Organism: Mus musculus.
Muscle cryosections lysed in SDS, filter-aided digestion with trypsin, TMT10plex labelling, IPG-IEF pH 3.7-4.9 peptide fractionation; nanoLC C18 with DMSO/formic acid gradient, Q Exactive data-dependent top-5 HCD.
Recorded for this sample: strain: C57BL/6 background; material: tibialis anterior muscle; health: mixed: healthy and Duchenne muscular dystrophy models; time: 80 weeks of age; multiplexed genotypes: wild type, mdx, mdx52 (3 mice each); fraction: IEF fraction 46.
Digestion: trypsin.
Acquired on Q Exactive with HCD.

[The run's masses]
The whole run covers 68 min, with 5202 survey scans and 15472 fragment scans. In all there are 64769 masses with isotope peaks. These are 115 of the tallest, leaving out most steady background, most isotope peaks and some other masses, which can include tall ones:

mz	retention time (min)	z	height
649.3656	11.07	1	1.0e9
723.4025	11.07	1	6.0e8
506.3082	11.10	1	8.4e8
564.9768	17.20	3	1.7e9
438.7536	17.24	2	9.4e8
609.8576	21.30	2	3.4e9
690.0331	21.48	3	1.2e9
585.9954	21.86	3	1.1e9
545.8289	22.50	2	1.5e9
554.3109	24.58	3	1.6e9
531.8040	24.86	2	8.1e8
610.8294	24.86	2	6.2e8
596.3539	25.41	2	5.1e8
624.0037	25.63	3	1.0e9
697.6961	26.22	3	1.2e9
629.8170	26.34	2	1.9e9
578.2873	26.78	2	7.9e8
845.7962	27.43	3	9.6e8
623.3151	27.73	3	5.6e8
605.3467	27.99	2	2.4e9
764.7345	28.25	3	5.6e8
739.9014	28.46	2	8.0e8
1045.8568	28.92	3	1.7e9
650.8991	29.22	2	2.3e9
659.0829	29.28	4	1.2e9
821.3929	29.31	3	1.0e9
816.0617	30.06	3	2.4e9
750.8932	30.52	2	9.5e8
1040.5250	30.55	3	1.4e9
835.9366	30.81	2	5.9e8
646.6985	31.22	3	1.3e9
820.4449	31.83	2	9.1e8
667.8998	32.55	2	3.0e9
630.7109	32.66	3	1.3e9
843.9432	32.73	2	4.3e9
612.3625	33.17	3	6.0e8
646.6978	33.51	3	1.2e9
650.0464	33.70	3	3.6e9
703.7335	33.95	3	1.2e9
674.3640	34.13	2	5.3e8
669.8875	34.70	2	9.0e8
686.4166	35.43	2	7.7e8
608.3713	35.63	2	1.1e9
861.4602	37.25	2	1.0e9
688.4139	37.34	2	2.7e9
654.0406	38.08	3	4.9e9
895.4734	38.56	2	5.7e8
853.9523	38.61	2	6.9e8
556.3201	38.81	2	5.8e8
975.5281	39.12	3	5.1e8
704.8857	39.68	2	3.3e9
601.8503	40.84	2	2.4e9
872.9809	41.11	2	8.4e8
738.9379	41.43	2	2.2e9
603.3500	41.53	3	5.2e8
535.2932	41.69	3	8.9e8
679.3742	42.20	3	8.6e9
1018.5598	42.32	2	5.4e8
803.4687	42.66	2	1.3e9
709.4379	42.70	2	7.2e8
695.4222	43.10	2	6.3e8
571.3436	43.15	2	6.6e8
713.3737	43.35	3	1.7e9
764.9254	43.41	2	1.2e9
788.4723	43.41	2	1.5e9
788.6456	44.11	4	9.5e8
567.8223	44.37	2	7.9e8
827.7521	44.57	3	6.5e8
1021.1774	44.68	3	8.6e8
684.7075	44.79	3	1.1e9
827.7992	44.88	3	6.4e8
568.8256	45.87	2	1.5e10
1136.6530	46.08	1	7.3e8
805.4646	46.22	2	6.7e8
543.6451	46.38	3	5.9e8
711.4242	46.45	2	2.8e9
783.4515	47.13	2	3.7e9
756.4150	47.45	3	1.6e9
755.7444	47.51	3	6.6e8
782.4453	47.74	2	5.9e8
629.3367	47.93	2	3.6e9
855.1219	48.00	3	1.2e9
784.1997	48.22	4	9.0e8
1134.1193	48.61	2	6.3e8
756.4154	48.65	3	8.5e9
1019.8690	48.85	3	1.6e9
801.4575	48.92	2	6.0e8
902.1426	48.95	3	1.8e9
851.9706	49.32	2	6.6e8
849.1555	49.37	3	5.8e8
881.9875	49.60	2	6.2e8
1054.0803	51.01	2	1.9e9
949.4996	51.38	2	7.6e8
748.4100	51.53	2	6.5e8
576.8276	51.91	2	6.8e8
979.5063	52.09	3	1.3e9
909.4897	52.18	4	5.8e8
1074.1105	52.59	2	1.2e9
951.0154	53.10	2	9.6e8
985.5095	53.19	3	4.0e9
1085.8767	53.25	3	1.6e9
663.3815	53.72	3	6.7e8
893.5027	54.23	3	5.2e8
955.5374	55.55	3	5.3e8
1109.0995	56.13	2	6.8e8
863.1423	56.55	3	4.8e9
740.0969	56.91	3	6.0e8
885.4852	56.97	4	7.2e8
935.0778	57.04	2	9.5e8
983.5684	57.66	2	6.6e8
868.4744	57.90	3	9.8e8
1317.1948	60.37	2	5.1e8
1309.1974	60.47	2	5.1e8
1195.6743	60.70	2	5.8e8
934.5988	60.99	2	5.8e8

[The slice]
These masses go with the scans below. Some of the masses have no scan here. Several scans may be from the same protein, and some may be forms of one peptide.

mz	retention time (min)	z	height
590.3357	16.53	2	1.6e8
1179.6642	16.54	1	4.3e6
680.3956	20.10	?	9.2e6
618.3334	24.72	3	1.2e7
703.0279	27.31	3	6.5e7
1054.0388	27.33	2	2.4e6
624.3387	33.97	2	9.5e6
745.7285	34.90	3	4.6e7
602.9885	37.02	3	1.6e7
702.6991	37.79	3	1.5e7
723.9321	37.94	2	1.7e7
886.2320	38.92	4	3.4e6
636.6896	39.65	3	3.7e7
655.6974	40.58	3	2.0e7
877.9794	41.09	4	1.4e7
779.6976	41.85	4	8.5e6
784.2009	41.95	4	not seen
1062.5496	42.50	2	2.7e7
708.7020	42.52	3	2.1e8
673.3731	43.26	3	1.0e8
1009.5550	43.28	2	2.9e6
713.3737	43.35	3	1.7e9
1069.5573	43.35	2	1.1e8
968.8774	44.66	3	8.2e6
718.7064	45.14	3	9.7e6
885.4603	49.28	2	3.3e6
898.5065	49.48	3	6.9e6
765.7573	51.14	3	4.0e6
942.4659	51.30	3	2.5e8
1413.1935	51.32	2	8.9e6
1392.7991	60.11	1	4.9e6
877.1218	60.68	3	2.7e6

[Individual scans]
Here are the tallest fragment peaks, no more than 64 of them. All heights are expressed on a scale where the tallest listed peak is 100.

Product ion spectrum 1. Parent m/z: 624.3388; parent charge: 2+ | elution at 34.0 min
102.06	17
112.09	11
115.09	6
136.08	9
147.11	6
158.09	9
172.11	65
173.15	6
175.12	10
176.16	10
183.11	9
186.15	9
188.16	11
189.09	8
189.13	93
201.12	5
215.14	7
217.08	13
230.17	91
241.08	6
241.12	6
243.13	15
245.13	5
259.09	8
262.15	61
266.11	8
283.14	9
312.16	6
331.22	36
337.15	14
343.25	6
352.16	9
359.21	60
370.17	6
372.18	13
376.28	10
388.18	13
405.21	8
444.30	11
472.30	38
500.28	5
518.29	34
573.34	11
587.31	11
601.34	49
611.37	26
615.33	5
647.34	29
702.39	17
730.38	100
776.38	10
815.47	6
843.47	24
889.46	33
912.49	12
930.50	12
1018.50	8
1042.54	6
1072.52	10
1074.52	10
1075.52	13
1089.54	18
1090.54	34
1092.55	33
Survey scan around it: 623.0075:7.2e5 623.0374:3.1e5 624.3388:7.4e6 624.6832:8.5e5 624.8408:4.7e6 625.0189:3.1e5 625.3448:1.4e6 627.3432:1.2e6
Interpreted peaks: 175.12 [y1 +R]; 405.21 [y3 +SE[Methyl]]; 518.29 [y4 +I]; 647.34 [y5 +E]; 776.38 [y6 +E]; 889.46 [y7 +L]; 359.21 [b1 +[TMT6plex]-E]; 472.30 [b2 +L]; 601.34 [b3 +E]; 730.38 [b4 +E]; 843.47 [b5 +I]; 930.50 [b6 +S]; 158.09 [y1-17]; 388.18 [y3-17]; 500.28 [y4-18]; 912.49 [b6-18]; 331.22 [a1]; 444.30 [a2]; 573.34 [a3]; 702.39 [a4]; 815.47 [a5]; 615.33 [p-18^2+]; 183.11 [IS-18 internal]; 201.12 [IS internal]; 215.14 [LE-28 internal]; 241.08 [EE-18 internal]; 243.13 [LE internal]; 259.09 [EE internal]; 372.18 [LEE internal]; 102.06 [Imm-E]; 112.09 [Imm-R-17]; 230.17 [intact tag]
Shortlist: {"[TMT6plex]-ELEEISE[Methyl]R": "moderate", "[TMT6plex]-ELEEISER[Methyl]": "very low", "[TMT6plex]-ELEELSER[Methyl]": "very low"}

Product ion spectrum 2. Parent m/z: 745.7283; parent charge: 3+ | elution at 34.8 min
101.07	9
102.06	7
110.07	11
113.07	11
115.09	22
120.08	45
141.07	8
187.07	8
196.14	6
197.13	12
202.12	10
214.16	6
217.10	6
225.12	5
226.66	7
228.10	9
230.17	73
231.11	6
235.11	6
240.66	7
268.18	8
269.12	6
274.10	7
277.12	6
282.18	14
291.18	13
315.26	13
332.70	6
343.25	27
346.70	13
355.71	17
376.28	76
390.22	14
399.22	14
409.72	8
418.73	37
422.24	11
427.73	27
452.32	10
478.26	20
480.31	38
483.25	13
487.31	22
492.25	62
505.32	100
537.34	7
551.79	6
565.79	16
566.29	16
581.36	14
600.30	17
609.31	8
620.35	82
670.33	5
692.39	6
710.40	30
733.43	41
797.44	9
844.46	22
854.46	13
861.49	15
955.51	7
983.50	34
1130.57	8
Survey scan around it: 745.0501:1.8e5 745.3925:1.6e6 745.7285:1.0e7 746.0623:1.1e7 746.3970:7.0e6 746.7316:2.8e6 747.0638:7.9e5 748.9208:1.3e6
Interpreted peaks: 376.28 [y1 +K[TMT6plex]]; 505.32 [y2 +E]; 620.35 [y3 +D]; 733.43 [y4 +L]; 343.25 [b1 +[TMT6plex]-L]; 480.31 [b2 +H]; 240.66 [b2^2+]; 581.36 [b3 +T]; 291.18 [b3^2+]; 710.40 [b4 +E]; 355.71 [b4^2+]; 797.44 [b5 +S]; 399.22 [b5^2+]; 854.46 [b6 +G]; 427.73 [b6^2+]; 983.50 [b7 +E]; 492.25 [b7^2+]; 1130.57 [b8 +F]; 565.79 [b8^2+]; 609.31 [b9^2+ +S]; 487.31 [y2-18]; 844.46 [y5-18]; 282.18 [b3-18^2+]; 692.39 [b4-18]; 346.70 [b4-18^2+]; 390.22 [b5-18^2+]; 418.73 [b6-18^2+]; 483.25 [b7-18^2+]; 600.30 [b9-18^2+]; 315.26 [a1]; 452.32 [a2]; 955.51 [a7]; 187.07 [GE internal]; 217.10 [FS-18 internal]; 235.11 [FS internal]; 274.10 [ESG internal]; 277.12 [EF internal]; 102.06 [Imm-E]; 110.07 [Imm-H]; 120.08 [Imm-F]; 230.17 [intact tag]; 566.29 [b8^2+ M+1]
Shortlist: {"[TMT6plex]-LHTESGEFSRQ[Deamidated]LDEK[TMT6plex]": "low", "[TMT6plex]-LHTESGEFSRQLDEK[TMT6plex] as its M+1 isotope": "low"}

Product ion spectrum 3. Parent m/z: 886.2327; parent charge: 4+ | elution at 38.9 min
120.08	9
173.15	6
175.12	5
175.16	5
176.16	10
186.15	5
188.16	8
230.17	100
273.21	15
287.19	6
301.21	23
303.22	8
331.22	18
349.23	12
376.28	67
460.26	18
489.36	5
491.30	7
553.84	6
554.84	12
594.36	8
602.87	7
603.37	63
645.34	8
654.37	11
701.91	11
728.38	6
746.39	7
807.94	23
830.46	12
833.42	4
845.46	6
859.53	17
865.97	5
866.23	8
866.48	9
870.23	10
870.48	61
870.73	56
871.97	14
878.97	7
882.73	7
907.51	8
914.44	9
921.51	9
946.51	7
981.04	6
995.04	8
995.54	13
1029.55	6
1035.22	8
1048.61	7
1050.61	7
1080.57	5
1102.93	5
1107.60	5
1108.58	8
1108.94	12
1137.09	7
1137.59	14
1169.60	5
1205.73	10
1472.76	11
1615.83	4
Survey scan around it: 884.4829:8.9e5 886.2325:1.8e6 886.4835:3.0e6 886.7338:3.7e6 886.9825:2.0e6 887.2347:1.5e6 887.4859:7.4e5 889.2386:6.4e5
Interpreted peaks: 376.28 [y1 +K[TMT6plex]]; 491.30 [y2 +D]; 654.37 [y3 +Y]; 554.84 [y5^2+ +PK[TMT6plex]]; 1205.73 [y6 +P]; 603.37 [y6^2+]; 331.22 [b1 +[TMT6plex]-T]; 460.26 [b2 +E]; 645.34 [b5 +GGA]; 746.39 [b6 +T]; 845.46 [b7 +V]; 946.51 [b8 +T]; 701.91 [b10^2+ +VK[TMT6plex]]; 807.94 [b12^2+ +DD[Dehydrated]]; 871.97 [b13^2+ +Q]; 921.51 [b14^2+ +V]; 995.04 [b15^2+ +F]; 594.36 [y6-18^2+]; 728.38 [b6-18]; 1029.55 [b16-18^2+]; 303.22 [a1]; 870.23 [p-64^4+]; 830.46 [PPK[TMT6plex]YD internal]; 120.08 [Imm-F]; 230.17 [intact tag]; 995.54 [b15^2+ M+1]
Shortlist: {"[TMT6plex]-TEGGATVTVK[TMT6plex]DD[Dehydrated]QVFSM[Oxidation]NPPK[TMT6plex]YDK[TMT6plex]": "low", "[TMT6plex]-TEGGATVTVK[TMT6plex]D[Dehydrated]DQVFSM[Oxidation]NPPK[TMT6plex]YDK[TMT6plex]": "low"}

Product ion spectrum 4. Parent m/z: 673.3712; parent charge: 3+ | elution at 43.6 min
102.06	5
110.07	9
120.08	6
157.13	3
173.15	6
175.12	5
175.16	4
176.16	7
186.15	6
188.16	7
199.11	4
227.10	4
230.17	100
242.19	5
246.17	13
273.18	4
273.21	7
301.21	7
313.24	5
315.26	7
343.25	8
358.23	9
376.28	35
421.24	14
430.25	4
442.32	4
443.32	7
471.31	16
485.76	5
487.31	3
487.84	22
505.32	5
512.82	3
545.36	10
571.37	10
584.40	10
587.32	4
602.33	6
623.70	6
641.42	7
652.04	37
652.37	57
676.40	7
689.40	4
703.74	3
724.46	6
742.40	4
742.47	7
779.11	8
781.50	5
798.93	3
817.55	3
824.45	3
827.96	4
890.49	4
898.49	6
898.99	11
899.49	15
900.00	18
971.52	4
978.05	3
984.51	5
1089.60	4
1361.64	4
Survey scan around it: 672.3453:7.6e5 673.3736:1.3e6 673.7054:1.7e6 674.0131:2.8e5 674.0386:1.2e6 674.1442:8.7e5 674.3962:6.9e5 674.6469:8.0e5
Interpreted peaks: 376.28 [y1 +K[TMT6plex]]; 505.32 [y2 +E]; 602.33 [y3 +D[Dehydrated]]; 301.21 [b1 +[TMT6plex]-A]; 358.23 [b2 +G]; 471.31 [b3 +L]; 584.40 [b4 +L]; 641.42 [b5 +G]; 742.47 [b6 +T]; 487.31 [y2-18]; 724.46 [b6-18]; 273.21 [a1]; 443.32 [a3]; 652.04 [p-64^3+]; 102.06 [Imm-E]; 230.17 [intact tag]; 652.37 [p-64^3+ M+1]
Shortlist: {"[TMT6plex]-AGLLGTLEEM[Oxidation]RD[Dehydrated]EK[TMT6plex]": "high"}

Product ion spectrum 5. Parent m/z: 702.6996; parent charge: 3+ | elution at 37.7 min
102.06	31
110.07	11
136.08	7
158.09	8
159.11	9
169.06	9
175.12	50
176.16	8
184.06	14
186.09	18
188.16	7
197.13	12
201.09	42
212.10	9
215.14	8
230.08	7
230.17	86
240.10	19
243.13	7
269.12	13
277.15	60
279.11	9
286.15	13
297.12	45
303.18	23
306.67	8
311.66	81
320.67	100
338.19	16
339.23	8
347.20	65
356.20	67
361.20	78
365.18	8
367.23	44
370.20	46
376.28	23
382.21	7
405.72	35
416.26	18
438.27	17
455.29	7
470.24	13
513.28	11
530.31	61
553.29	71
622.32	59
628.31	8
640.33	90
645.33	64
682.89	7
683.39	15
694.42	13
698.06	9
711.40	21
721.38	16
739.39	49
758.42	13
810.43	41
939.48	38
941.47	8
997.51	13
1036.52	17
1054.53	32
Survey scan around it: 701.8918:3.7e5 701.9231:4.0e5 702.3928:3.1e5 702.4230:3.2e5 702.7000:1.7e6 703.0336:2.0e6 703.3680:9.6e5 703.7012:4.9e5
Interpreted peaks: 175.12 [y1 +R]; 303.18 [y2 +Q]; 416.26 [y3 +L]; 530.31 [y4 +N]; 645.33 [y5 +D]; 758.42 [y6 +I]; 997.51 [y8 +E[Dehydrated]Q]; 1054.53 [y9 +G]; 367.23 [b1 +[TMT6plex]-H]; 438.27 [b2 +A]; 553.29 [b3 +D]; 277.15 [b3^2+]; 640.33 [b4 +S]; 320.67 [b4^2+]; 739.39 [b5 +V]; 370.20 [b5^2+]; 810.43 [b6 +A]; 405.72 [b6^2+]; 939.48 [b7 +E]; 470.24 [b7^2+]; 158.09 [y1-17]; 286.15 [y2-17]; 513.28 [y4-17]; 628.31 [y5-17]; 1036.52 [y9-18]; 622.32 [b4-18]; 311.66 [b4-18^2+]; 721.38 [b5-18]; 361.20 [b5-18^2+]; 339.23 [a1]; 711.40 [a5]; 169.06 [GE[Dehydrated] internal]; 201.09 [AE internal]; 212.10 [E[Dehydrated]Q-28 internal]; 215.14 [EL-28 internal]; 230.08 [DN internal]; 240.10 [E[Dehydrated]Q internal]; 243.13 [EL internal]; 279.11 [GE[Dehydrated]Q-18 internal]; 297.12 [GE[Dehydrated]Q internal]; 102.06 [Imm-E]; 110.07 [Imm-H]; 230.17 [intact tag]
Shortlist: {"[TMT6plex]-HADSVAELGE[Dehydrated]QIDNLQR": "high"}

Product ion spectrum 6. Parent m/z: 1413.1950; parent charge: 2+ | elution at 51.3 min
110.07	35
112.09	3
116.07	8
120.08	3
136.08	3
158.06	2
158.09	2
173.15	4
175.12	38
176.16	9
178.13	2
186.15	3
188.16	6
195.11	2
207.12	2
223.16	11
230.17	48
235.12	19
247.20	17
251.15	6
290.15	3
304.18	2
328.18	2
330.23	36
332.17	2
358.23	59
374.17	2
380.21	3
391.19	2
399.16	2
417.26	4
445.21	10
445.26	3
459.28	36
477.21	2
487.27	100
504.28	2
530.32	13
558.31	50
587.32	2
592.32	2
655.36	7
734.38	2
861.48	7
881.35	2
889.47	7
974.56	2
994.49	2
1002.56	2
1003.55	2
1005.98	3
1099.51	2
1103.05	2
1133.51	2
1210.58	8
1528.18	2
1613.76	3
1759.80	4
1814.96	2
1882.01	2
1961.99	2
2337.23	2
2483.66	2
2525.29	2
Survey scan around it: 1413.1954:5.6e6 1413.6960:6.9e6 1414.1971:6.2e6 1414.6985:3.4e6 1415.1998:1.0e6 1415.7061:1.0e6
Interpreted peaks: 175.12 [y1 +R]; 290.15 [y2 +D]; 391.19 [y3 +T]; 504.28 [y4 +L]; 358.23 [b1 +[TMT6plex]-Q]; 487.27 [b2 +E]; 558.31 [b3 +A]; 655.36 [b4 +P]; 889.47 [b6 +PH]; 1002.56 [b7 +I]; 158.09 [y1-17]; 374.17 [y3-17]; 587.32 [y5-64]; 734.38 [y6-64]; 1210.58 [y10-64]; 330.23 [a1]; 459.28 [a2]; 530.32 [a3]; 861.48 [a6]; 974.56 [a7]; 195.11 [PP internal]; 207.12 [PH-28 internal]; 223.16 [HI-28 internal]; 235.12 [PH internal]; 251.15 [HI internal]; 332.17 [PPH internal]; 445.26 [PPHI internal]; 477.21 [NAYQ internal]; 592.32 [PPHIF internal]; 110.07 [Imm-H]; 112.09 [Imm-R-17]; 120.08 [Imm-F]; 136.08 [Imm-Y]; 230.17 [intact tag]
Shortlist: {"[TMT6plex]-QEAPPHIFSISDNAYQFM[Oxidation]LTDR": "high"}

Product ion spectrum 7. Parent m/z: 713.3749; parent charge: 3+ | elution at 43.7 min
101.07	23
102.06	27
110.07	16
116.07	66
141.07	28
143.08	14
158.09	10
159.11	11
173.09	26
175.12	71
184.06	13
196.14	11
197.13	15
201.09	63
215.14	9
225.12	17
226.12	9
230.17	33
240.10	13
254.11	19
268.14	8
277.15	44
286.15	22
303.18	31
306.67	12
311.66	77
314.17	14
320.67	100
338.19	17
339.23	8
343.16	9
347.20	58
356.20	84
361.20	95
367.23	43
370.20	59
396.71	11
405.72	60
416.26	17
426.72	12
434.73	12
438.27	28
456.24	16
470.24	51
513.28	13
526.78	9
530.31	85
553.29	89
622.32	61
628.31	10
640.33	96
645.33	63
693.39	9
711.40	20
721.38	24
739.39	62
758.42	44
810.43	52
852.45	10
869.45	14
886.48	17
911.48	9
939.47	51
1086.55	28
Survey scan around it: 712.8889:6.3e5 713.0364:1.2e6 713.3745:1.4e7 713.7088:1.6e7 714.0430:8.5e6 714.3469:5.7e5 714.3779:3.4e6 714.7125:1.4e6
Relative to scan 5, this peptide measures about 32.03 Da heavier. Shared peaks include scan 5's b7, b7^2+, y1, y2, y3, y4, y5 and y6. Shifted by that mass: that scan's y9 to 1086.55.
Interpreted peaks: 175.12 [y1 +R]; 303.18 [y2 +Q]; 416.26 [y3 +L]; 530.31 [y4 +N]; 645.33 [y5 +D]; 758.42 [y6 +I]; 886.48 [y7 +Q]; 1086.55 [y9 +GE[Methyl]]; 367.23 [b1 +[TMT6plex]-H]; 438.27 [b2 +A]; 553.29 [b3 +D]; 277.15 [b3^2+]; 640.33 [b4 +S]; 320.67 [b4^2+]; 739.39 [b5 +V]; 370.20 [b5^2+]; 810.43 [b6 +A]; 405.72 [b6^2+]; 939.47 [b7 +E]; 470.24 [b7^2+]; 526.78 [b8^2+ +L]; 158.09 [y1-17]; 286.15 [y2-17]; 513.28 [y4-17]; 628.31 [y5-17]; 869.45 [y7-17]; 434.73 [y7-18^2+]; 622.32 [b4-18]; 311.66 [b4-18^2+]; 721.38 [b5-18]; 361.20 [b5-18^2+]; 396.71 [b6-18^2+]; 339.23 [a1]; 711.40 [a5]; 911.48 [a7]; 173.09 [AE-28 internal]; 201.09 [AE internal]; 314.17 [AEL internal]; 343.16 [IDN internal]; 456.24 [IDNL internal]; 101.07 [Imm-Q]; 102.06 [Imm-E]; 110.07 [Imm-H]; 230.17 [intact tag]
Shortlist: {"[TMT6plex]-HADSVAELGE[Methyl]QIDNLQR": "high"}

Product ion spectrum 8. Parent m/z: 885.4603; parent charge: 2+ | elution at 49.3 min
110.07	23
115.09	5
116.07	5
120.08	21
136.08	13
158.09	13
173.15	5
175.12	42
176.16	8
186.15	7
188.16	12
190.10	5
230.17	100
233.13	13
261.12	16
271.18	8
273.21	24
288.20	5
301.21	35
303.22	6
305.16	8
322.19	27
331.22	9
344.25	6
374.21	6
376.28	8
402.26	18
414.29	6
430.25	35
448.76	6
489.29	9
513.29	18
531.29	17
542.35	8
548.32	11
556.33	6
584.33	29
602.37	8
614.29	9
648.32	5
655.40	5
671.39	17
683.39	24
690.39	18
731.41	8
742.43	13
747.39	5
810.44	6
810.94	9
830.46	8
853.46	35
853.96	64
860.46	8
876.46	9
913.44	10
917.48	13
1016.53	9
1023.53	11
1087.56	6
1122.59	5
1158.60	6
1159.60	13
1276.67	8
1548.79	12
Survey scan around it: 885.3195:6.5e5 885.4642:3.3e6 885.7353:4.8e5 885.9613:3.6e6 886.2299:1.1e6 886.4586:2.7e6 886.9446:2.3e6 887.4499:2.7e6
Interpreted peaks: 175.12 [y1 +R]; 288.20 [y2 +L]; 548.32 [y4 +PY]; 690.39 [y6 +AA]; 876.46 [y8 +GE]; 1023.53 [y9 +F]; 1122.59 [y10 +V]; 301.21 [b1 +[TMT6plex]-A]; 430.25 [b2 +E]; 648.32 [b4 +M[Oxidation]A]; 747.39 [b5 +V]; 158.09 [y1-17]; 271.18 [y2-17]; 531.29 [y4-17]; 1276.67 [y12-64]; 513.29 [b3-64]; 584.33 [b4-64]; 683.39 [b5-64]; 830.46 [b6-64]; 1016.53 [b8-64]; 1087.56 [b9-64]; 1158.60 [b10-64]; 273.21 [a1]; 402.26 [a2]; 853.46 [p-64^2+]; 374.21 [PYL internal]; 120.08 [Imm-F]; 136.08 [Imm-Y]; 230.17 [intact tag]; 853.96 [p-64^2+ M+1]
Shortlist: {"[TMT6plex]-AEM[Oxidation]AVFGEAAPYLR": "very high"}

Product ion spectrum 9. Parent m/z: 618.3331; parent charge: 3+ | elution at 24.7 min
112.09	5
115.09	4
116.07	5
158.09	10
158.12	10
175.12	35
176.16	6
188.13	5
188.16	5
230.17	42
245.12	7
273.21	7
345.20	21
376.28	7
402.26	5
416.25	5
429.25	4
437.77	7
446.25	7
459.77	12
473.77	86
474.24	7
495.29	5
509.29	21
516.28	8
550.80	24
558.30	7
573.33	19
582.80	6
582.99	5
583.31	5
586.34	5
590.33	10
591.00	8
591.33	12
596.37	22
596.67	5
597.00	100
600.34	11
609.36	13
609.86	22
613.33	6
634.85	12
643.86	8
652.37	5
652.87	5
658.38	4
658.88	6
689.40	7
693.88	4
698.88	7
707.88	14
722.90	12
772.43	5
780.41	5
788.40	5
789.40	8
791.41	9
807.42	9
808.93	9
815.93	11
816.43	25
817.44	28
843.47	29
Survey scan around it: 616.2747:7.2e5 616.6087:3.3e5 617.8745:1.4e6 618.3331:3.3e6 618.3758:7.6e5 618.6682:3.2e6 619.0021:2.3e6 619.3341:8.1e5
Interpreted peaks: 175.12 [y1 +R]; 590.33 [y5]; 689.40 [y6 +V]; 345.20 [b1 +[TMT6plex]-D]; 474.24 [b2 +E]; 416.25 [b3^2+ +K[TMT6plex]]; 473.77 [b4^2+ +D]; 509.29 [b5^2+ +A]; 582.80 [b6^2+ +M[Oxidation]]; 158.09 [y1-17]; 245.12 [y2-17]; 772.43 [y7-64]; 843.47 [y8-64]; 446.25 [a2]; 597.00 [p-64^3+]; 112.09 [Imm-R-17]; 230.17 [intact tag]
Shortlist: {"[TMT6plex]-DEK[TMT6plex]DAM[Oxidation]VSQLSR": "very high"}

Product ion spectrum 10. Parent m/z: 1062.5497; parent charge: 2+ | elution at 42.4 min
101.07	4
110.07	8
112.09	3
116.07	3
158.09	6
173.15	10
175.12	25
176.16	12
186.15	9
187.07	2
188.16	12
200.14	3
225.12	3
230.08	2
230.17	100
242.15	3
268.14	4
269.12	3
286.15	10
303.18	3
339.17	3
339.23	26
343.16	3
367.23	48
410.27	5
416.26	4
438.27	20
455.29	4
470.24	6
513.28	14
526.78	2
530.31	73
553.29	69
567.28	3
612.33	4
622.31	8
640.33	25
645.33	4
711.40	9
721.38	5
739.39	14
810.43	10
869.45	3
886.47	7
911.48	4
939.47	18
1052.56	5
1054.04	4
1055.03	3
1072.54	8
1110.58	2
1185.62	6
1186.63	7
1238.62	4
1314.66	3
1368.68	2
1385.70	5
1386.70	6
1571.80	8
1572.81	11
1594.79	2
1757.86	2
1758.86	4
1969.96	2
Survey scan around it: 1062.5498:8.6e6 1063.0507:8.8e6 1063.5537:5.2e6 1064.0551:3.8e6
Against scan 7, this peptide measures about 14.02 Da lighter. Shared peaks include scan 7's b7, b8^2+, y1, y2, y3, y4, y5 and y7. Shifted by that mass: scan 7's y9 to 1072.54.
Interpreted peaks: 175.12 [y1 +R]; 303.18 [y2 +Q]; 416.26 [y3 +L]; 530.31 [y4 +N]; 645.33 [y5 +D]; 886.47 [y7 +QI]; 1072.54 [y9 +GE]; 1185.62 [y10 +L]; 1314.66 [y11 +E]; 1385.70 [y12 +A]; 1571.80 [y14 +SV]; 1757.86 [y16 +AD]; 367.23 [b1 +[TMT6plex]-H]; 438.27 [b2 +A]; 553.29 [b3 +D]; 640.33 [b4 +S]; 739.39 [b5 +V]; 810.43 [b6 +A]; 939.47 [b7 +E]; 1052.56 [b8 +L]; 526.78 [b8^2+]; 1238.62 [b10 +GE]; 1594.79 [b13 +QID]; 158.09 [y1-17]; 286.15 [y2-17]; 513.28 [y4-17]; 869.45 [y7-17]; 1368.68 [y12-17]; 622.31 [b4-18]; 721.38 [b5-18]; 339.23 [a1]; 410.27 [a2]; 612.33 [a4]; 711.40 [a5]; 911.48 [a7]; 1054.04 [p-17^2+]; 187.07 [AD internal]; 230.08 [DN internal]; 242.15 [QI internal]; 343.16 [IDN internal]; 101.07 [Imm-Q]; 110.07 [Imm-H]; 112.09 [Imm-R-17]; 230.17 [intact tag]; 1186.63 [y10 M+1]; 1386.70 [y12 M+1]; 1572.81 [y14 M+1]
Shortlist: {"[TMT6plex]-HADSVAELGEQIDNLQR": "very high"}

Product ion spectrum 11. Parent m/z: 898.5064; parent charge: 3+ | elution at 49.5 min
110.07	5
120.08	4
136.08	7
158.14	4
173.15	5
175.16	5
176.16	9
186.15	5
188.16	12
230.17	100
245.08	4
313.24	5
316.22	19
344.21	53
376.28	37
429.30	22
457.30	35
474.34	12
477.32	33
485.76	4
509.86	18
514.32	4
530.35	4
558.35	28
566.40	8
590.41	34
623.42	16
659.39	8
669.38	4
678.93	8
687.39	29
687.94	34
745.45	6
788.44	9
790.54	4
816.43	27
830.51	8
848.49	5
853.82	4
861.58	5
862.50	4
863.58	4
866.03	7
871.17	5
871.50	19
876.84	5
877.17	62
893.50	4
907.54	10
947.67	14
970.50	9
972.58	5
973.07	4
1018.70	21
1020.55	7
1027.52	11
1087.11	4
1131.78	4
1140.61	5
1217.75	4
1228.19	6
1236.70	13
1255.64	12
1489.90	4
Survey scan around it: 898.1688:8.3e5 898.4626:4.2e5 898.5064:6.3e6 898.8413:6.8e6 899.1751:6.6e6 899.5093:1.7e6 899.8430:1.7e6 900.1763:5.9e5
Interpreted peaks: 376.28 [y1 +K[TMT6plex]]; 477.32 [y2 +T]; 590.41 [y3 +L]; 947.67 [y4 +K[TMT6plex]]; 474.34 [y4^2+]; 1018.70 [y5 +A]; 509.86 [y5^2+]; 1131.78 [y6 +I]; 566.40 [y6^2+]; 623.42 [y7^2+ +N]; 687.94 [y8^2+ +E]; 1489.90 [y9 +D]; 745.45 [y9^2+]; 830.51 [y11^2+ +GL]; 866.03 [y12^2+ +A]; 344.21 [b1 +[TMT6plex]-N]; 457.30 [b2 +L]; 558.35 [b3 +T]; 687.39 [b4 +E]; 816.43 [b5 +E]; 678.93 [y8-18^2+]; 669.38 [b4-18]; 970.50 [b7-64]; 1027.52 [b8-64]; 1140.61 [b9-64]; 1255.64 [b10-64]; 316.22 [a1]; 429.30 [a2]; 530.35 [a3]; 659.39 [a4]; 788.44 [a5]; 877.17 [p-64^3+]; 245.08 [DE internal]; 230.17 [intact tag]
Shortlist: {"[TMT6plex]-NLTEEM[Oxidation]AGLDENIAK[TMT6plex]LTK[TMT6plex]": "very high"}

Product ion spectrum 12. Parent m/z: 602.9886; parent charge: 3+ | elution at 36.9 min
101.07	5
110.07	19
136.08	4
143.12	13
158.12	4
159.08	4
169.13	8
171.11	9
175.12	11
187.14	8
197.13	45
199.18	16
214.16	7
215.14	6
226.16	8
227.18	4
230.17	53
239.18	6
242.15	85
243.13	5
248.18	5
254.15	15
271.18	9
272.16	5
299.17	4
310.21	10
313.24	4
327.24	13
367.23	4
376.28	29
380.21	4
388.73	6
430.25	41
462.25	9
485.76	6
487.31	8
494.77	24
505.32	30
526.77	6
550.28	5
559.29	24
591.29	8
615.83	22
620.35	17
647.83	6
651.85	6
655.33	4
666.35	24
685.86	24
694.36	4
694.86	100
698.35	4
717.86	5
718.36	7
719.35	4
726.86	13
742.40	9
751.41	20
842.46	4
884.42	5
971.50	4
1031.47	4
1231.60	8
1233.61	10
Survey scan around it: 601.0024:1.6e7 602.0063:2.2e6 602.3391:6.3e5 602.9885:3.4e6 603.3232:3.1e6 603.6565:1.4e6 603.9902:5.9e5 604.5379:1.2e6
Interpreted peaks: 376.28 [y1 +K[TMT6plex]]; 505.32 [y2 +E]; 620.35 [y3 +D]; 388.73 [y4^2+ +R]; 462.25 [y5^2+ +M[Oxidation]]; 526.77 [y6^2+ +E]; 591.29 [y7^2+ +E]; 647.83 [y8^2+ +L]; 698.35 [y9^2+ +T]; 726.86 [y10^2+ +G]; 242.15 [b3 +AGL]; 487.31 [y2-18]; 380.21 [y4-17^2+]; 430.25 [y5-64^2+]; 494.77 [y6-64^2+]; 559.29 [y7-64^2+]; 615.83 [y8-64^2+]; 666.35 [y9-64^2+]; 694.86 [y10-64^2+]; 717.86 [y10-18^2+]; 101.07 [a2]; 214.16 [a3]; 254.15 [LGT-18 internal]; 272.16 [LGT internal]; 230.17 [intact tag]; 718.36 [y10-18^2+ M+1]
Shortlist: {"AGLLGTLEEM[Oxidation]RDEK[TMT6plex]": "very high"}

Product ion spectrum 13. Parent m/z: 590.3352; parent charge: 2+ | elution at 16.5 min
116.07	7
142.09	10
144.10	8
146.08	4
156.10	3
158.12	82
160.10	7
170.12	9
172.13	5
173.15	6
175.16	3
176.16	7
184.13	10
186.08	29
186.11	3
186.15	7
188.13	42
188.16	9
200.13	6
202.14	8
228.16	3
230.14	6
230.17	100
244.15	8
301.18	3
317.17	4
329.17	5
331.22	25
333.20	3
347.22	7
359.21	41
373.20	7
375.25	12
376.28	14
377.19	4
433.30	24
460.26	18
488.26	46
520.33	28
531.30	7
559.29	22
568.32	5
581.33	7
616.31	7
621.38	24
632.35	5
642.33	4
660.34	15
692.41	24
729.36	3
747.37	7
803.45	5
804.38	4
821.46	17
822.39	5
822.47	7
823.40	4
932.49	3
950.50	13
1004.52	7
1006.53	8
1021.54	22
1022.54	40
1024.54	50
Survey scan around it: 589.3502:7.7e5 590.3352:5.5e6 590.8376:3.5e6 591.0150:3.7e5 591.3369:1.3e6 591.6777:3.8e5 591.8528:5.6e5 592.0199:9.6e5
Interpreted peaks: 376.28 [y1 +K[TMT6plex]]; 433.30 [y2 +G]; 520.33 [y3 +S]; 621.38 [y4 +T]; 692.41 [y5 +A]; 821.46 [y6 +E]; 359.21 [b1 +[TMT6plex]-E]; 488.26 [b2 +E]; 559.29 [b3 +A]; 660.34 [b4 +T]; 747.37 [b5 +S]; 803.45 [y6-18]; 642.33 [b4-18]; 729.36 [b5-18]; 331.22 [a1]; 460.26 [a2]; 531.30 [a3]; 632.35 [a4]; 581.33 [p-18^2+]; 230.17 [intact tag]
Shortlist: {"[TMT6plex]-EEATSGK[TMT6plex]": "very high"}

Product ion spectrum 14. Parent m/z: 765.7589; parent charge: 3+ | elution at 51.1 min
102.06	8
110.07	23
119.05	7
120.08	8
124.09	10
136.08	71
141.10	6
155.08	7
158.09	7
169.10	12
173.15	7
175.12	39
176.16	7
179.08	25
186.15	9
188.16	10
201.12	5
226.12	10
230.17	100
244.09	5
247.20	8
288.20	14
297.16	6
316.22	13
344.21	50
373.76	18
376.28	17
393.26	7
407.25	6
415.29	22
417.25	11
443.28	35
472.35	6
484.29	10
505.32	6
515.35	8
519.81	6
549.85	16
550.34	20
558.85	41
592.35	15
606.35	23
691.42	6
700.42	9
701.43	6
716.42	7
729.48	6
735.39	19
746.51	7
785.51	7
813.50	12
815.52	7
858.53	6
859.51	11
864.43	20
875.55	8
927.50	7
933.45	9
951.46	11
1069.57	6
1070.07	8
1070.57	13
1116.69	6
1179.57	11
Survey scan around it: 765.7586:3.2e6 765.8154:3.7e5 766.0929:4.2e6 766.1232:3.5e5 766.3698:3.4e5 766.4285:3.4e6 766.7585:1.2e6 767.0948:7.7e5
Interpreted peaks: 175.12 [y1 +R]; 746.51 [y4 +TLK[TMT6plex]]; 373.76 [y4^2+]; 875.55 [y5 +E]; 1116.69 [y7 +QL]; 558.85 [y7^2+]; 716.42 [y10^2+ +SLD]; 344.21 [b1 +[TMT6plex]-N]; 864.43 [b5]; 951.46 [b6 +S]; 1179.57 [b8 +LD]; 158.09 [y1-17]; 515.35 [y2-17]; 729.48 [y4-17]; 858.53 [y5-17]; 549.85 [y7-18^2+]; 550.34 [y7-17^2+]; 933.45 [b6-18]; 316.22 [a1]; 102.06 [Imm-E]; 136.08 [Imm-Y]; 230.17 [intact tag]
Shortlist: {"[TMT6plex]-NAYE[Methyl]E[Methyl]SLDQLETLK[TMT6plex]R": "high"}

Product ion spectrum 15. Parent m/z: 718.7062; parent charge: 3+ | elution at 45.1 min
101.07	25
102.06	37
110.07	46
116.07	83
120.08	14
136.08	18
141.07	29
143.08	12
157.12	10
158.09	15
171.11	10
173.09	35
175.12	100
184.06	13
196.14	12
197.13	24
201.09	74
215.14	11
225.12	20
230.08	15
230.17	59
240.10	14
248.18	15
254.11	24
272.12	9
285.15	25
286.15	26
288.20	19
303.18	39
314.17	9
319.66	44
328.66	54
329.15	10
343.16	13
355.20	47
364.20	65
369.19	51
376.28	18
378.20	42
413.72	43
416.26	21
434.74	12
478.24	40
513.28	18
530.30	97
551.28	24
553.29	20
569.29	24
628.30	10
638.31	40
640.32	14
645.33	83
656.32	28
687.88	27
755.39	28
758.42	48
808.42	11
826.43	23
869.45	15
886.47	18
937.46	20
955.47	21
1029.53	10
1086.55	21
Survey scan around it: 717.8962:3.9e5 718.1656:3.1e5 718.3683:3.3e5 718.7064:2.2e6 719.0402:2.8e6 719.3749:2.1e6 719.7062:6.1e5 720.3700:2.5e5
Interpreted peaks: 175.12 [y1 +R]; 303.18 [y2 +Q]; 416.26 [y3 +L]; 530.30 [y4 +N]; 645.33 [y5 +D]; 758.42 [y6 +I]; 886.47 [y7 +Q]; 569.29 [b3 +[TMT6plex]-H[Oxidation]AD]; 285.15 [b3^2+]; 755.39 [b12^2+]; 158.09 [y1-17]; 286.15 [y2-17]; 513.28 [y4-17]; 628.30 [y5-17]; 869.45 [y7-17]; 434.74 [y7-18^2+]; 551.28 [b3-18]; 314.17 [AEL internal]; 343.16 [IDN internal]; 101.07 [Imm-Q]; 102.06 [Imm-E]; 110.07 [Imm-H]; 230.17 [intact tag]
Shortlist: {"[TMT6plex]-H[Oxidation]ADTVAELGEQIDNLQR": "moderate"}

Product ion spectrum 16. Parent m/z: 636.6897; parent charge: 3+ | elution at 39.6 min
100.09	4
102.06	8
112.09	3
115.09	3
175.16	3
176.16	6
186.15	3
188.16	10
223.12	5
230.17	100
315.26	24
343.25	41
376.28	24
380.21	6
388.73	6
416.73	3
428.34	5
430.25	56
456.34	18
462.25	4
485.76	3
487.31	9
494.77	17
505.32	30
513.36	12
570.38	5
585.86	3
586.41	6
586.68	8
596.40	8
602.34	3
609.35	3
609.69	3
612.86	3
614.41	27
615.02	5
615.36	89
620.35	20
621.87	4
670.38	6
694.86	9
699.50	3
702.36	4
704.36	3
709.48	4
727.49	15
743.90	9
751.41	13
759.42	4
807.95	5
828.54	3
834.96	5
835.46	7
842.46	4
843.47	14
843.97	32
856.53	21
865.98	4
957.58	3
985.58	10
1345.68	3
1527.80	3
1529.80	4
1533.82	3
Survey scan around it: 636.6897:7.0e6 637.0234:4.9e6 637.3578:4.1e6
Against scan 12, the neutral mass is about 101.10 Da heavier. The peaks in common include that scan's y1, y2, y3, y4^2+ and y5^2+. Moved by the same mass: that scan's b3 to 343.25 (b1 here).
Interpreted peaks: 376.28 [y1 +K[TMT6plex]]; 505.32 [y2 +E]; 620.35 [y3 +D]; 388.73 [y4^2+ +R]; 462.25 [y5^2+ +M[Oxidation]]; 343.25 [b1 +[TMT6plex]-L]; 456.34 [b2 +L]; 513.36 [b3 +G]; 614.41 [b4 +T]; 727.49 [b5 +L]; 856.53 [b6 +E]; 985.58 [b7 +E]; 487.31 [y2-18]; 602.34 [y3-18]; 759.42 [y4-17]; 380.21 [y4-17^2+]; 430.25 [y5-64^2+]; 596.40 [b4-18]; 709.48 [b5-18]; 315.26 [a1]; 428.34 [a2]; 586.41 [a4]; 699.50 [a5]; 828.54 [a6]; 957.58 [a7]; 615.36 [p-64^3+]; 102.06 [Imm-E]; 112.09 [Imm-R-17]; 230.17 [intact tag]
Shortlist: {"[TMT6plex]-LLGTLEEM[Oxidation]RDEK[TMT6plex]": "very high"}

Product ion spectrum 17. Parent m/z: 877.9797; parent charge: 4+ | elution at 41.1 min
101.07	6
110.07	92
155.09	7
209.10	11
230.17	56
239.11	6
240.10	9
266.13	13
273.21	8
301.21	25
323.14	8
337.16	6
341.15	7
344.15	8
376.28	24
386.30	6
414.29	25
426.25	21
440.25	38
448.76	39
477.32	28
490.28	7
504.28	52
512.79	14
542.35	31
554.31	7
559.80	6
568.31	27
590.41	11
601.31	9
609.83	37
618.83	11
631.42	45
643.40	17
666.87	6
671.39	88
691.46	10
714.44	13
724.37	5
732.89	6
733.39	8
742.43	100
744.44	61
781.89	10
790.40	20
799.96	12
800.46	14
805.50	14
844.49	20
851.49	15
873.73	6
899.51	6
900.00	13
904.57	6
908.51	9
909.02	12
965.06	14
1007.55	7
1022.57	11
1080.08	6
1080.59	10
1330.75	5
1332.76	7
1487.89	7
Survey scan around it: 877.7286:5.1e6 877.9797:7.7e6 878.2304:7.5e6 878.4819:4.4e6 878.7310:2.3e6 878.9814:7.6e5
Interpreted peaks: 376.28 [y1 +K[TMT6plex]]; 477.32 [y2 +T]; 590.41 [y3 +L]; 691.46 [y4 +T]; 805.50 [y5 +N]; 904.57 [y6 +V]; 631.42 [y7^2+ +K[TMT6plex]]; 301.21 [b1 +[TMT6plex]-A]; 414.29 [b2 +L]; 542.35 [b3 +Q]; 671.39 [b4 +E]; 742.43 [b5 +A]; 440.25 [b6^2+ +H]; 1007.55 [b7 +Q]; 504.28 [b7^2+]; 568.31 [b8^2+ +Q]; 618.83 [b9^2+ +T]; 732.89 [b11^2+ +LD]; 790.40 [b12^2+ +D]; 1487.89 [y9-18]; 744.44 [y9-18^2+]; 844.49 [y11-18^2+]; 900.00 [y12-18^2+]; 559.80 [b8-17^2+]; 609.83 [b9-18^2+]; 724.37 [b11-17^2+]; 781.89 [b12-17^2+]; 273.21 [a1]; 386.30 [a2]; 643.40 [a4]; 714.44 [a5]; 873.73 [p-17^4+]; 209.10 [AH internal]; 266.13 [HQ internal]; 337.16 [AHQ internal]; 344.15 [LDD internal]; 101.07 [Imm-Q]; 110.07 [Imm-H]; 230.17 [intact tag]; 733.39 [b11^2+ M+1]
Shortlist: {"[TMT6plex]-ALQEAHQQTLDDLQ[Ammonia-loss]AEEDK[TMT6plex]VNTLTK[TMT6plex]": "moderate"}

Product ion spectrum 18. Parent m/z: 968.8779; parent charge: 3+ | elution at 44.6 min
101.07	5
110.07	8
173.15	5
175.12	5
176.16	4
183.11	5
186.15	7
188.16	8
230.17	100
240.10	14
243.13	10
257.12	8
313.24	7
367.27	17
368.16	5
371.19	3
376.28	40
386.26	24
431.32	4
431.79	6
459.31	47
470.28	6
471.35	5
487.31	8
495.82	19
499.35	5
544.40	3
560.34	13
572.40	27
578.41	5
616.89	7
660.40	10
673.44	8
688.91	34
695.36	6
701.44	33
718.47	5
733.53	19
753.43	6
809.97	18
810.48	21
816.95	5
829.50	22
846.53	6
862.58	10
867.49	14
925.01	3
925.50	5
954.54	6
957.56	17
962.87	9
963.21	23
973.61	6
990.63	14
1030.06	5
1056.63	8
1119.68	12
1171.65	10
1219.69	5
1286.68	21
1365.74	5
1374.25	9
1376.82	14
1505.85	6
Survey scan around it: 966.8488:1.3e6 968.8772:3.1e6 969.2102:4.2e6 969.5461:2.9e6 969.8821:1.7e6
Interpreted peaks: 376.28 [y1 +K[TMT6plex]]; 733.53 [y2 +K[TMT6plex]]; 367.27 [y2^2+]; 862.58 [y3 +E]; 431.79 [y3^2+]; 990.63 [y4 +Q]; 495.82 [y4^2+]; 1119.68 [y5 +E]; 560.34 [y5^2+]; 616.89 [y6^2+ +L]; 660.40 [y7^2+ +S]; 1376.82 [y8 +G]; 688.91 [y8^2+]; 1505.85 [y9 +E]; 753.43 [y9^2+]; 809.97 [y10^2+ +L]; 867.49 [y11^2+ +D]; 925.01 [y12^2+ +D]; 459.31 [b2 +TK[TMT6plex]]; 572.40 [b3 +L]; 701.44 [b4 +E]; 829.50 [b5 +Q]; 957.56 [b6 +Q]; 1056.63 [b7 +V]; 1171.65 [b8 +D]; 1286.68 [b9 +D]; 973.61 [y4-17]; 487.31 [y4-17^2+]; 1030.06 [y14-17^2+]; 470.28 [b6-18^2+]; 431.32 [a2]; 544.40 [a3]; 673.44 [a4]; 962.87 [p-18^3+]; 963.21 [p-17^3+]; 243.13 [LE internal]; 257.12 [QQ internal]; 371.19 [LEQ internal]; 471.35 [K[TMT6plex]L internal]; 101.07 [Imm-Q]; 230.17 [intact tag]; 810.48 [y10^2+ M+1]; 925.50 [y12^2+ M+1]
Shortlist: {"TK[TMT6plex]LEQQVDDLEGSLEQEK[TMT6plex]K[TMT6plex]": "very high"}

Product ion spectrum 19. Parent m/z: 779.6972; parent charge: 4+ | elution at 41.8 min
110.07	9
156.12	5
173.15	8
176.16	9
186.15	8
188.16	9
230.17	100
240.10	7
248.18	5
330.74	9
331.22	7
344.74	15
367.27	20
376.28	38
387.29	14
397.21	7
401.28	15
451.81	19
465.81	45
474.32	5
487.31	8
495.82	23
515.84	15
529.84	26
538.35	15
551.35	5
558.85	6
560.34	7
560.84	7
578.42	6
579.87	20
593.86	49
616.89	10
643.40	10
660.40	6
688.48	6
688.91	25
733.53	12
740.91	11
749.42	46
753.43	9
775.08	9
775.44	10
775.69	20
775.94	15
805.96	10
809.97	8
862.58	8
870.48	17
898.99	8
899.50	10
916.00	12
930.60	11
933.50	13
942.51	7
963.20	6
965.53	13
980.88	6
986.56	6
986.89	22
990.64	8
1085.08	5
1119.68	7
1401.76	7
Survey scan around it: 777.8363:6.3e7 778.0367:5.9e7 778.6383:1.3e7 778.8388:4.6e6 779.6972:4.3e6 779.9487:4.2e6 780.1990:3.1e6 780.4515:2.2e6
Interpreted peaks: 376.28 [y1 +K[TMT6plex]]; 733.53 [y2 +K[TMT6plex]]; 367.27 [y2^2+]; 862.58 [y3 +E]; 990.64 [y4 +Q]; 495.82 [y4^2+]; 1119.68 [y5 +E]; 560.34 [y5^2+]; 616.89 [y6^2+ +L]; 660.40 [y7^2+ +S]; 688.91 [y8^2+ +G]; 753.43 [y9^2+ +E]; 809.97 [y10^2+ +L]; 916.00 [y12^2+ +DD[Dehydrated]]; 965.53 [y13^2+ +V]; 331.22 [b1 +[TMT6plex]-T]; 688.48 [b2 +K[TMT6plex]]; 344.74 [b2^2+]; 401.28 [b3^2+ +L]; 930.60 [b4 +E]; 465.81 [b4^2+]; 529.84 [b5^2+ +Q]; 593.86 [b6^2+ +Q]; 643.40 [b7^2+ +V]; 749.42 [b9^2+ +DD[Dehydrated]]; 805.96 [b10^2+ +L]; 870.48 [b11^2+ +E]; 898.99 [b12^2+ +G]; 942.51 [b13^2+ +S]; 487.31 [y4-17^2+]; 1085.08 [y15-17^2+]; 740.91 [b9-17^2+]; 933.50 [b13-18^2+]; 775.44 [p-17^4+]; 230.17 [intact tag]; 560.84 [y5^2+ M+1]; 775.69 [p-17^4+ M+1]; 775.94 [p-17^4+ M+2]; 899.50 [b12^2+ M+1]
Shortlist: {"[TMT6plex]-TK[TMT6plex]LEQQVDD[Dehydrated]LEGSLEQEK[TMT6plex]K[TMT6plex]": "low", "[TMT6plex]-TK[TMT6plex]LEQQVD[Dehydrated]DLEGSLEQEK[TMT6plex]K[TMT6plex]": "low"}

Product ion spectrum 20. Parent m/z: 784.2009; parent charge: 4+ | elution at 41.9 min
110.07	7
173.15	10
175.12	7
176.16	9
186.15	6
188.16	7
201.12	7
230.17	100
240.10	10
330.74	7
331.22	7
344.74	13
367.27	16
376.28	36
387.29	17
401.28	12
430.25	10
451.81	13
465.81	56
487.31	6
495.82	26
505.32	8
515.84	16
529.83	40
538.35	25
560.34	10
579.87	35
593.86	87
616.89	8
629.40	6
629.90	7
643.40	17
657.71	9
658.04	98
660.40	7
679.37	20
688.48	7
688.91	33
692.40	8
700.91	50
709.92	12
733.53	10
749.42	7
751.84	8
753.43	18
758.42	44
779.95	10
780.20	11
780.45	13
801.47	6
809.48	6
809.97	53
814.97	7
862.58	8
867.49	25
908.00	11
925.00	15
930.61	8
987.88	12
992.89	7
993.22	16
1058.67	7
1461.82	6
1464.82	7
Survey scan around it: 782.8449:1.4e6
Against scan 18, this peptide measures about 229.16 Da heavier. The peaks in common include scan 18's y5^2+, y6^2+, y7^2+, y8^2+, y9^2+, y10^2+, y11^2+ and y12^2+. Shifted by that mass: scan 18's b2 to 688.48, b4 to 930.61, b5 to 1058.67.
Interpreted peaks: 376.28 [y1 +K[TMT6plex]]; 733.53 [y2 +K[TMT6plex]]; 367.27 [y2^2+]; 862.58 [y3 +E]; 495.82 [y4^2+ +Q]; 560.34 [y5^2+ +E]; 616.89 [y6^2+ +L]; 660.40 [y7^2+ +S]; 688.91 [y8^2+ +G]; 753.43 [y9^2+ +E]; 809.97 [y10^2+ +L]; 867.49 [y11^2+ +D]; 925.00 [y12^2+ +D]; 331.22 [b1 +[TMT6plex]-T]; 688.48 [b2 +K[TMT6plex]]; 344.74 [b2^2+]; 401.28 [b3^2+ +L]; 930.61 [b4 +E]; 465.81 [b4^2+]; 1058.67 [b5 +Q]; 529.83 [b5^2+]; 593.86 [b6^2+ +Q]; 643.40 [b7^2+ +V]; 700.91 [b8^2+ +D]; 758.42 [b9^2+ +D]; 814.97 [b10^2+ +L]; 908.00 [b12^2+ +EG]; 487.31 [y4-17^2+]; 801.47 [y10-17^2+]; 692.40 [b8-17^2+]; 749.42 [b9-18^2+]; 779.95 [p-17^4+]; 201.12 [SL internal]; 230.17 [intact tag]; 780.20 [p-17^4+ M+1]; 780.45 [p-17^4+ M+2]
Shortlist: {"[TMT6plex]-TK[TMT6plex]LEQQVDDLEGSLEQEK[TMT6plex]K[TMT6plex]": "very high"}

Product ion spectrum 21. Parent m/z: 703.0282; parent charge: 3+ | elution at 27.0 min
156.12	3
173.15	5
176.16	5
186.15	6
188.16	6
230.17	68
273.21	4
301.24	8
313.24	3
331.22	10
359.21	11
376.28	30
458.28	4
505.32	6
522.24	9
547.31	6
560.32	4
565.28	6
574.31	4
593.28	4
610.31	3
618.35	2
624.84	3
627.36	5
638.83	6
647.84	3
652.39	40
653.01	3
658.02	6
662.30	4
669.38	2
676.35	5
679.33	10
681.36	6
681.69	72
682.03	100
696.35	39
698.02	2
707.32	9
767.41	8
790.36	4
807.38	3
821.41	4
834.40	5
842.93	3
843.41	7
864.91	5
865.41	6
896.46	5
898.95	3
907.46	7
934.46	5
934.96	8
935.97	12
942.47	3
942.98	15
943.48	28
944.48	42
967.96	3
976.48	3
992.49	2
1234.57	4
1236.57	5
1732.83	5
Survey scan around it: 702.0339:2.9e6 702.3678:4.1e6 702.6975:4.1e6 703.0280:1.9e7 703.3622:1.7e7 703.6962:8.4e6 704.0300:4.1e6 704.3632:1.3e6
Interpreted peaks: 376.28 [y1 +K[TMT6plex]]; 505.32 [y2 +E]; 652.39 [y3 +F]; 767.41 [y4 +D]; 896.46 [y5 +E]; 627.36 [y6^2+ +K[TMT6plex]]; 359.21 [b1 +[TMT6plex]-E]; 522.24 [b2 +M[Dioxidation]]; 593.28 [b3 +A]; 707.32 [b4 +N]; 618.35 [y6-18^2+]; 790.36 [b5-64]; 331.22 [a1]; 565.28 [a3]; 679.33 [a4]; 681.69 [p-64^3+]; 230.17 [intact tag]; 682.03 [p-64^3+ M+1]
Shortlist: {"[TMT6plex]-EM[Dioxidation]ANM[Oxidation]K[TMT6plex]EDFEK[TMT6plex]": "high"}

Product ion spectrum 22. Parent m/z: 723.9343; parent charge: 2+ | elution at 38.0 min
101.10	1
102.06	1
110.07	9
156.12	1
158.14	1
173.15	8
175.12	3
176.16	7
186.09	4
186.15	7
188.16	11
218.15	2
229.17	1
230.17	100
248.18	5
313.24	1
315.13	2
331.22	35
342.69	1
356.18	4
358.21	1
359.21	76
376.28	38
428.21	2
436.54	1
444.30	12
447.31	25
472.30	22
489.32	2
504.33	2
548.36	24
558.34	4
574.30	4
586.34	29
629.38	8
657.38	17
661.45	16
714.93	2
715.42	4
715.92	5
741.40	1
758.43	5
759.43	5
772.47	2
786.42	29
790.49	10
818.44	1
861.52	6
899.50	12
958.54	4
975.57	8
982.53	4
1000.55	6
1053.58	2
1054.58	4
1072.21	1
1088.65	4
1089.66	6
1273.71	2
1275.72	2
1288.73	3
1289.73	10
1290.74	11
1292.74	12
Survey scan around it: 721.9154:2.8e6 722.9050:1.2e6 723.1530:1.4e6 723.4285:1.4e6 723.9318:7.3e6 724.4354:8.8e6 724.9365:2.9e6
Interpreted peaks: 376.28 [y1 +K[TMT6plex]]; 447.31 [y2 +A]; 548.36 [y3 +T]; 661.45 [y4 +L]; 790.49 [y5 +E]; 861.52 [y6 +A]; 975.57 [y7 +N]; 1088.65 [y8 +I]; 359.21 [b1 +[TMT6plex]-E]; 472.30 [b2 +I]; 586.34 [b3 +N]; 657.38 [b4 +A]; 786.42 [b5 +E]; 899.50 [b6 +L]; 1000.55 [b7 +T]; 772.47 [y5-18]; 958.54 [y7-17]; 1053.58 [b8-18]; 331.22 [a1]; 444.30 [a2]; 558.34 [a3]; 629.38 [a4]; 758.43 [a5]; 714.93 [p-18^2+]; 715.42 [p-17^2+]; 186.09 [NA internal]; 315.13 [NAE internal]; 428.21 [INAE internal]; 102.06 [Imm-E]; 230.17 [intact tag]; 715.92 [p-17^2+ M+1]
Shortlist: {"[TMT6plex]-EINAELTAK[TMT6plex]": "very high"}

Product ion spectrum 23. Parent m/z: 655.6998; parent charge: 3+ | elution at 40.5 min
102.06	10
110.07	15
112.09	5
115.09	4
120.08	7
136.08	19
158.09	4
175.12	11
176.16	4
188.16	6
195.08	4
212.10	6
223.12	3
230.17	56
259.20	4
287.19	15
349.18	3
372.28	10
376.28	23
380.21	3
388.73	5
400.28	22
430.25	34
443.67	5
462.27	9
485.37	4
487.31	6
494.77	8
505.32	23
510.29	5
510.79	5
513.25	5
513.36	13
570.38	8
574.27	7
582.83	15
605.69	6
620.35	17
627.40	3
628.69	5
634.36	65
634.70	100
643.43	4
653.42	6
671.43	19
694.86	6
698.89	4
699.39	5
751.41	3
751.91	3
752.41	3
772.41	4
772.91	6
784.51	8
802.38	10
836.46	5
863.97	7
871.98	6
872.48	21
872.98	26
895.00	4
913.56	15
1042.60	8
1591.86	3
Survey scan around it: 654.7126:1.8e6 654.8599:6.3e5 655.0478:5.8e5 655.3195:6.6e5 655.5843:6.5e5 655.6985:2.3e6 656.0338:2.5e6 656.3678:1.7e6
Compared with scan 16, the neutral mass is about 57.03 Da heavier. The peaks in common include that scan's y1, y2, y3 and y4^2+. Moved by the same mass: that scan's b1 to 400.28 (b2 here), b2 to 513.36 (b3 here), b3 to 570.38 (b4 here), b4 to 671.43 (b5 here), b5 to 784.51 (b6 here).
Interpreted peaks: 376.28 [y1 +K[TMT6plex]]; 505.32 [y2 +E]; 620.35 [y3 +D]; 388.73 [y4^2+ +R]; 287.19 [b1 +[TMT6plex]-G]; 400.28 [b2 +L]; 513.36 [b3 +L]; 570.38 [b4 +G]; 671.43 [b5 +T]; 784.51 [b6 +L]; 913.56 [b7 +E]; 1042.60 [b8 +E]; 487.31 [y2-18]; 380.21 [y4-17^2+]; 653.42 [b5-18]; 259.20 [a1]; 372.28 [a2]; 485.37 [a3]; 643.43 [a5]; 634.36 [p-64^3+]; 102.06 [Imm-E]; 112.09 [Imm-R-17]; 230.17 [intact tag]; 634.70 [p-64^3+ M+1]
Shortlist: {"[TMT6plex]-GLLGTLEEM[Oxidation]RDEK[TMT6plex]": "very high"}

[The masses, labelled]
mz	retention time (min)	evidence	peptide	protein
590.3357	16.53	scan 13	[TMT6plex]-EEATSGK[TMT6plex]	Myh4 (or a close relative)
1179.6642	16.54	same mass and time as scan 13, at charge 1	[TMT6plex]-EEATSGK[TMT6plex]	Myh4 (or a close relative)
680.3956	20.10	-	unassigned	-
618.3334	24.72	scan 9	[TMT6plex]-DEK[TMT6plex]DAM[Oxidation]VSQLSR	Myh4
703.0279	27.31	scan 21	[TMT6plex]-EM[Dioxidation]ANM[Oxidation]K[TMT6plex]EDFEK[TMT6plex]	Myh4
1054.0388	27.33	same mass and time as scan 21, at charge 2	[TMT6plex]-EM[Dioxidation]ANM[Oxidation]K[TMT6plex]EDFEK[TMT6plex]	Myh4
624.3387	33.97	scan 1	[TMT6plex]-ELEEISE[Methyl]R (site uncertain)	Myh4 (or a close relative)
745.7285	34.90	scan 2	[TMT6plex]-LHTESGEFSRQ[Deamidated]LDEK[TMT6plex] (uncertain)	Myh4
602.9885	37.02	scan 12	AGLLGTLEEM[Oxidation]RDEK[TMT6plex]	Myh4
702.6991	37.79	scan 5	[TMT6plex]-HADSVAELGE[Dehydrated]QIDNLQR	Myh4 (or a close relative)
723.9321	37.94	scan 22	[TMT6plex]-EINAELTAK[TMT6plex]	Myh4 (or a close relative)
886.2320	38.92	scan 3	[TMT6plex]-TEGGATVTVK[TMT6plex]DD[Dehydrated]QVFSM[Oxidation]NPPK[TMT6plex]YDK[TMT6plex] (site uncertain)	Myh4
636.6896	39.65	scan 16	[TMT6plex]-LLGTLEEM[Oxidation]RDEK[TMT6plex]	Myh4
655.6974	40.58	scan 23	[TMT6plex]-GLLGTLEEM[Oxidation]RDEK[TMT6plex]	Myh4
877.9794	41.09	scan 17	[TMT6plex]-ALQEAHQQTLDDLQ[Ammonia-loss]AEEDK[TMT6plex]VNTLTK[TMT6plex] (uncertain)	Myh4 (or a close relative), if the peptide is right
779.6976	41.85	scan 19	[TMT6plex]-TK[TMT6plex]LEQQVDD[Dehydrated]LEGSLEQEK[TMT6plex]K[TMT6plex] (site uncertain)	Myh4 (or a close relative)
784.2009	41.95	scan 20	[TMT6plex]-TK[TMT6plex]LEQQVDDLEGSLEQEK[TMT6plex]K[TMT6plex]	Myh4 (or a close relative)
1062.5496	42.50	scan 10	[TMT6plex]-HADSVAELGEQIDNLQR	Myh4 (or a close relative)
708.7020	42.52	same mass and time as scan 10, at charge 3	[TMT6plex]-HADSVAELGEQIDNLQR	Myh4 (or a close relative)
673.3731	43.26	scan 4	[TMT6plex]-AGLLGTLEEM[Oxidation]RD[Dehydrated]EK[TMT6plex]	Myh4
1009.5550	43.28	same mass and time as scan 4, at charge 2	[TMT6plex]-AGLLGTLEEM[Oxidation]RD[Dehydrated]EK[TMT6plex]	Myh4
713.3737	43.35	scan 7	[TMT6plex]-HADSVAELGE[Methyl]QIDNLQR	Myh4 (or a close relative)
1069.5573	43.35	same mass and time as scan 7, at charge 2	[TMT6plex]-HADSVAELGE[Methyl]QIDNLQR	Myh4 (or a close relative)
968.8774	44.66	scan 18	TK[TMT6plex]LEQQVDDLEGSLEQEK[TMT6plex]K[TMT6plex]	Myh4 (or a close relative)
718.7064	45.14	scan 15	[TMT6plex]-H[Oxidation]ADTVAELGEQIDNLQR (uncertain)	a variant or close relative of Myh4, if the peptide is right
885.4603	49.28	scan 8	[TMT6plex]-AEM[Oxidation]AVFGEAAPYLR	Myh4 (or a close relative)
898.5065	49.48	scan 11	[TMT6plex]-NLTEEM[Oxidation]AGLDENIAK[TMT6plex]LTK[TMT6plex]	Myh4 (or a close relative)
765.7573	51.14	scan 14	[TMT6plex]-NAYE[Methyl]E[Methyl]SLDQLETLK[TMT6plex]R	Myh4 (or a close relative)
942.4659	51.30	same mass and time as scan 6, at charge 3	[TMT6plex]-QEAPPHIFSISDNAYQFM[Oxidation]LTDR	Myh4 (or a close relative)
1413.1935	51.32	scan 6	[TMT6plex]-QEAPPHIFSISDNAYQFM[Oxidation]LTDR	Myh4 (or a close relative)
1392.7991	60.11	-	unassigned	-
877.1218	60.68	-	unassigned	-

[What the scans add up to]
- Scans 1, 2, 3, 4, 5, 6, 7, 8, 9, 10, 11, 12, 13, 14, 16, 18, 19, 20, 21, 22 and 23: 16 peptides of Myosin-4 (Myh4, Q5SX39). These scans cover residues 5-18, 64-87, 149-170, 208-214, 771-784, 852-862, 935-943, 981-998, 1029-1047, 1146-1153, 1200-1216, 1284-1307 and 1490-1504 of its 1939 residues. 9 of the peptides could also come from a close relative. Scans 15 and 17 may belong here too.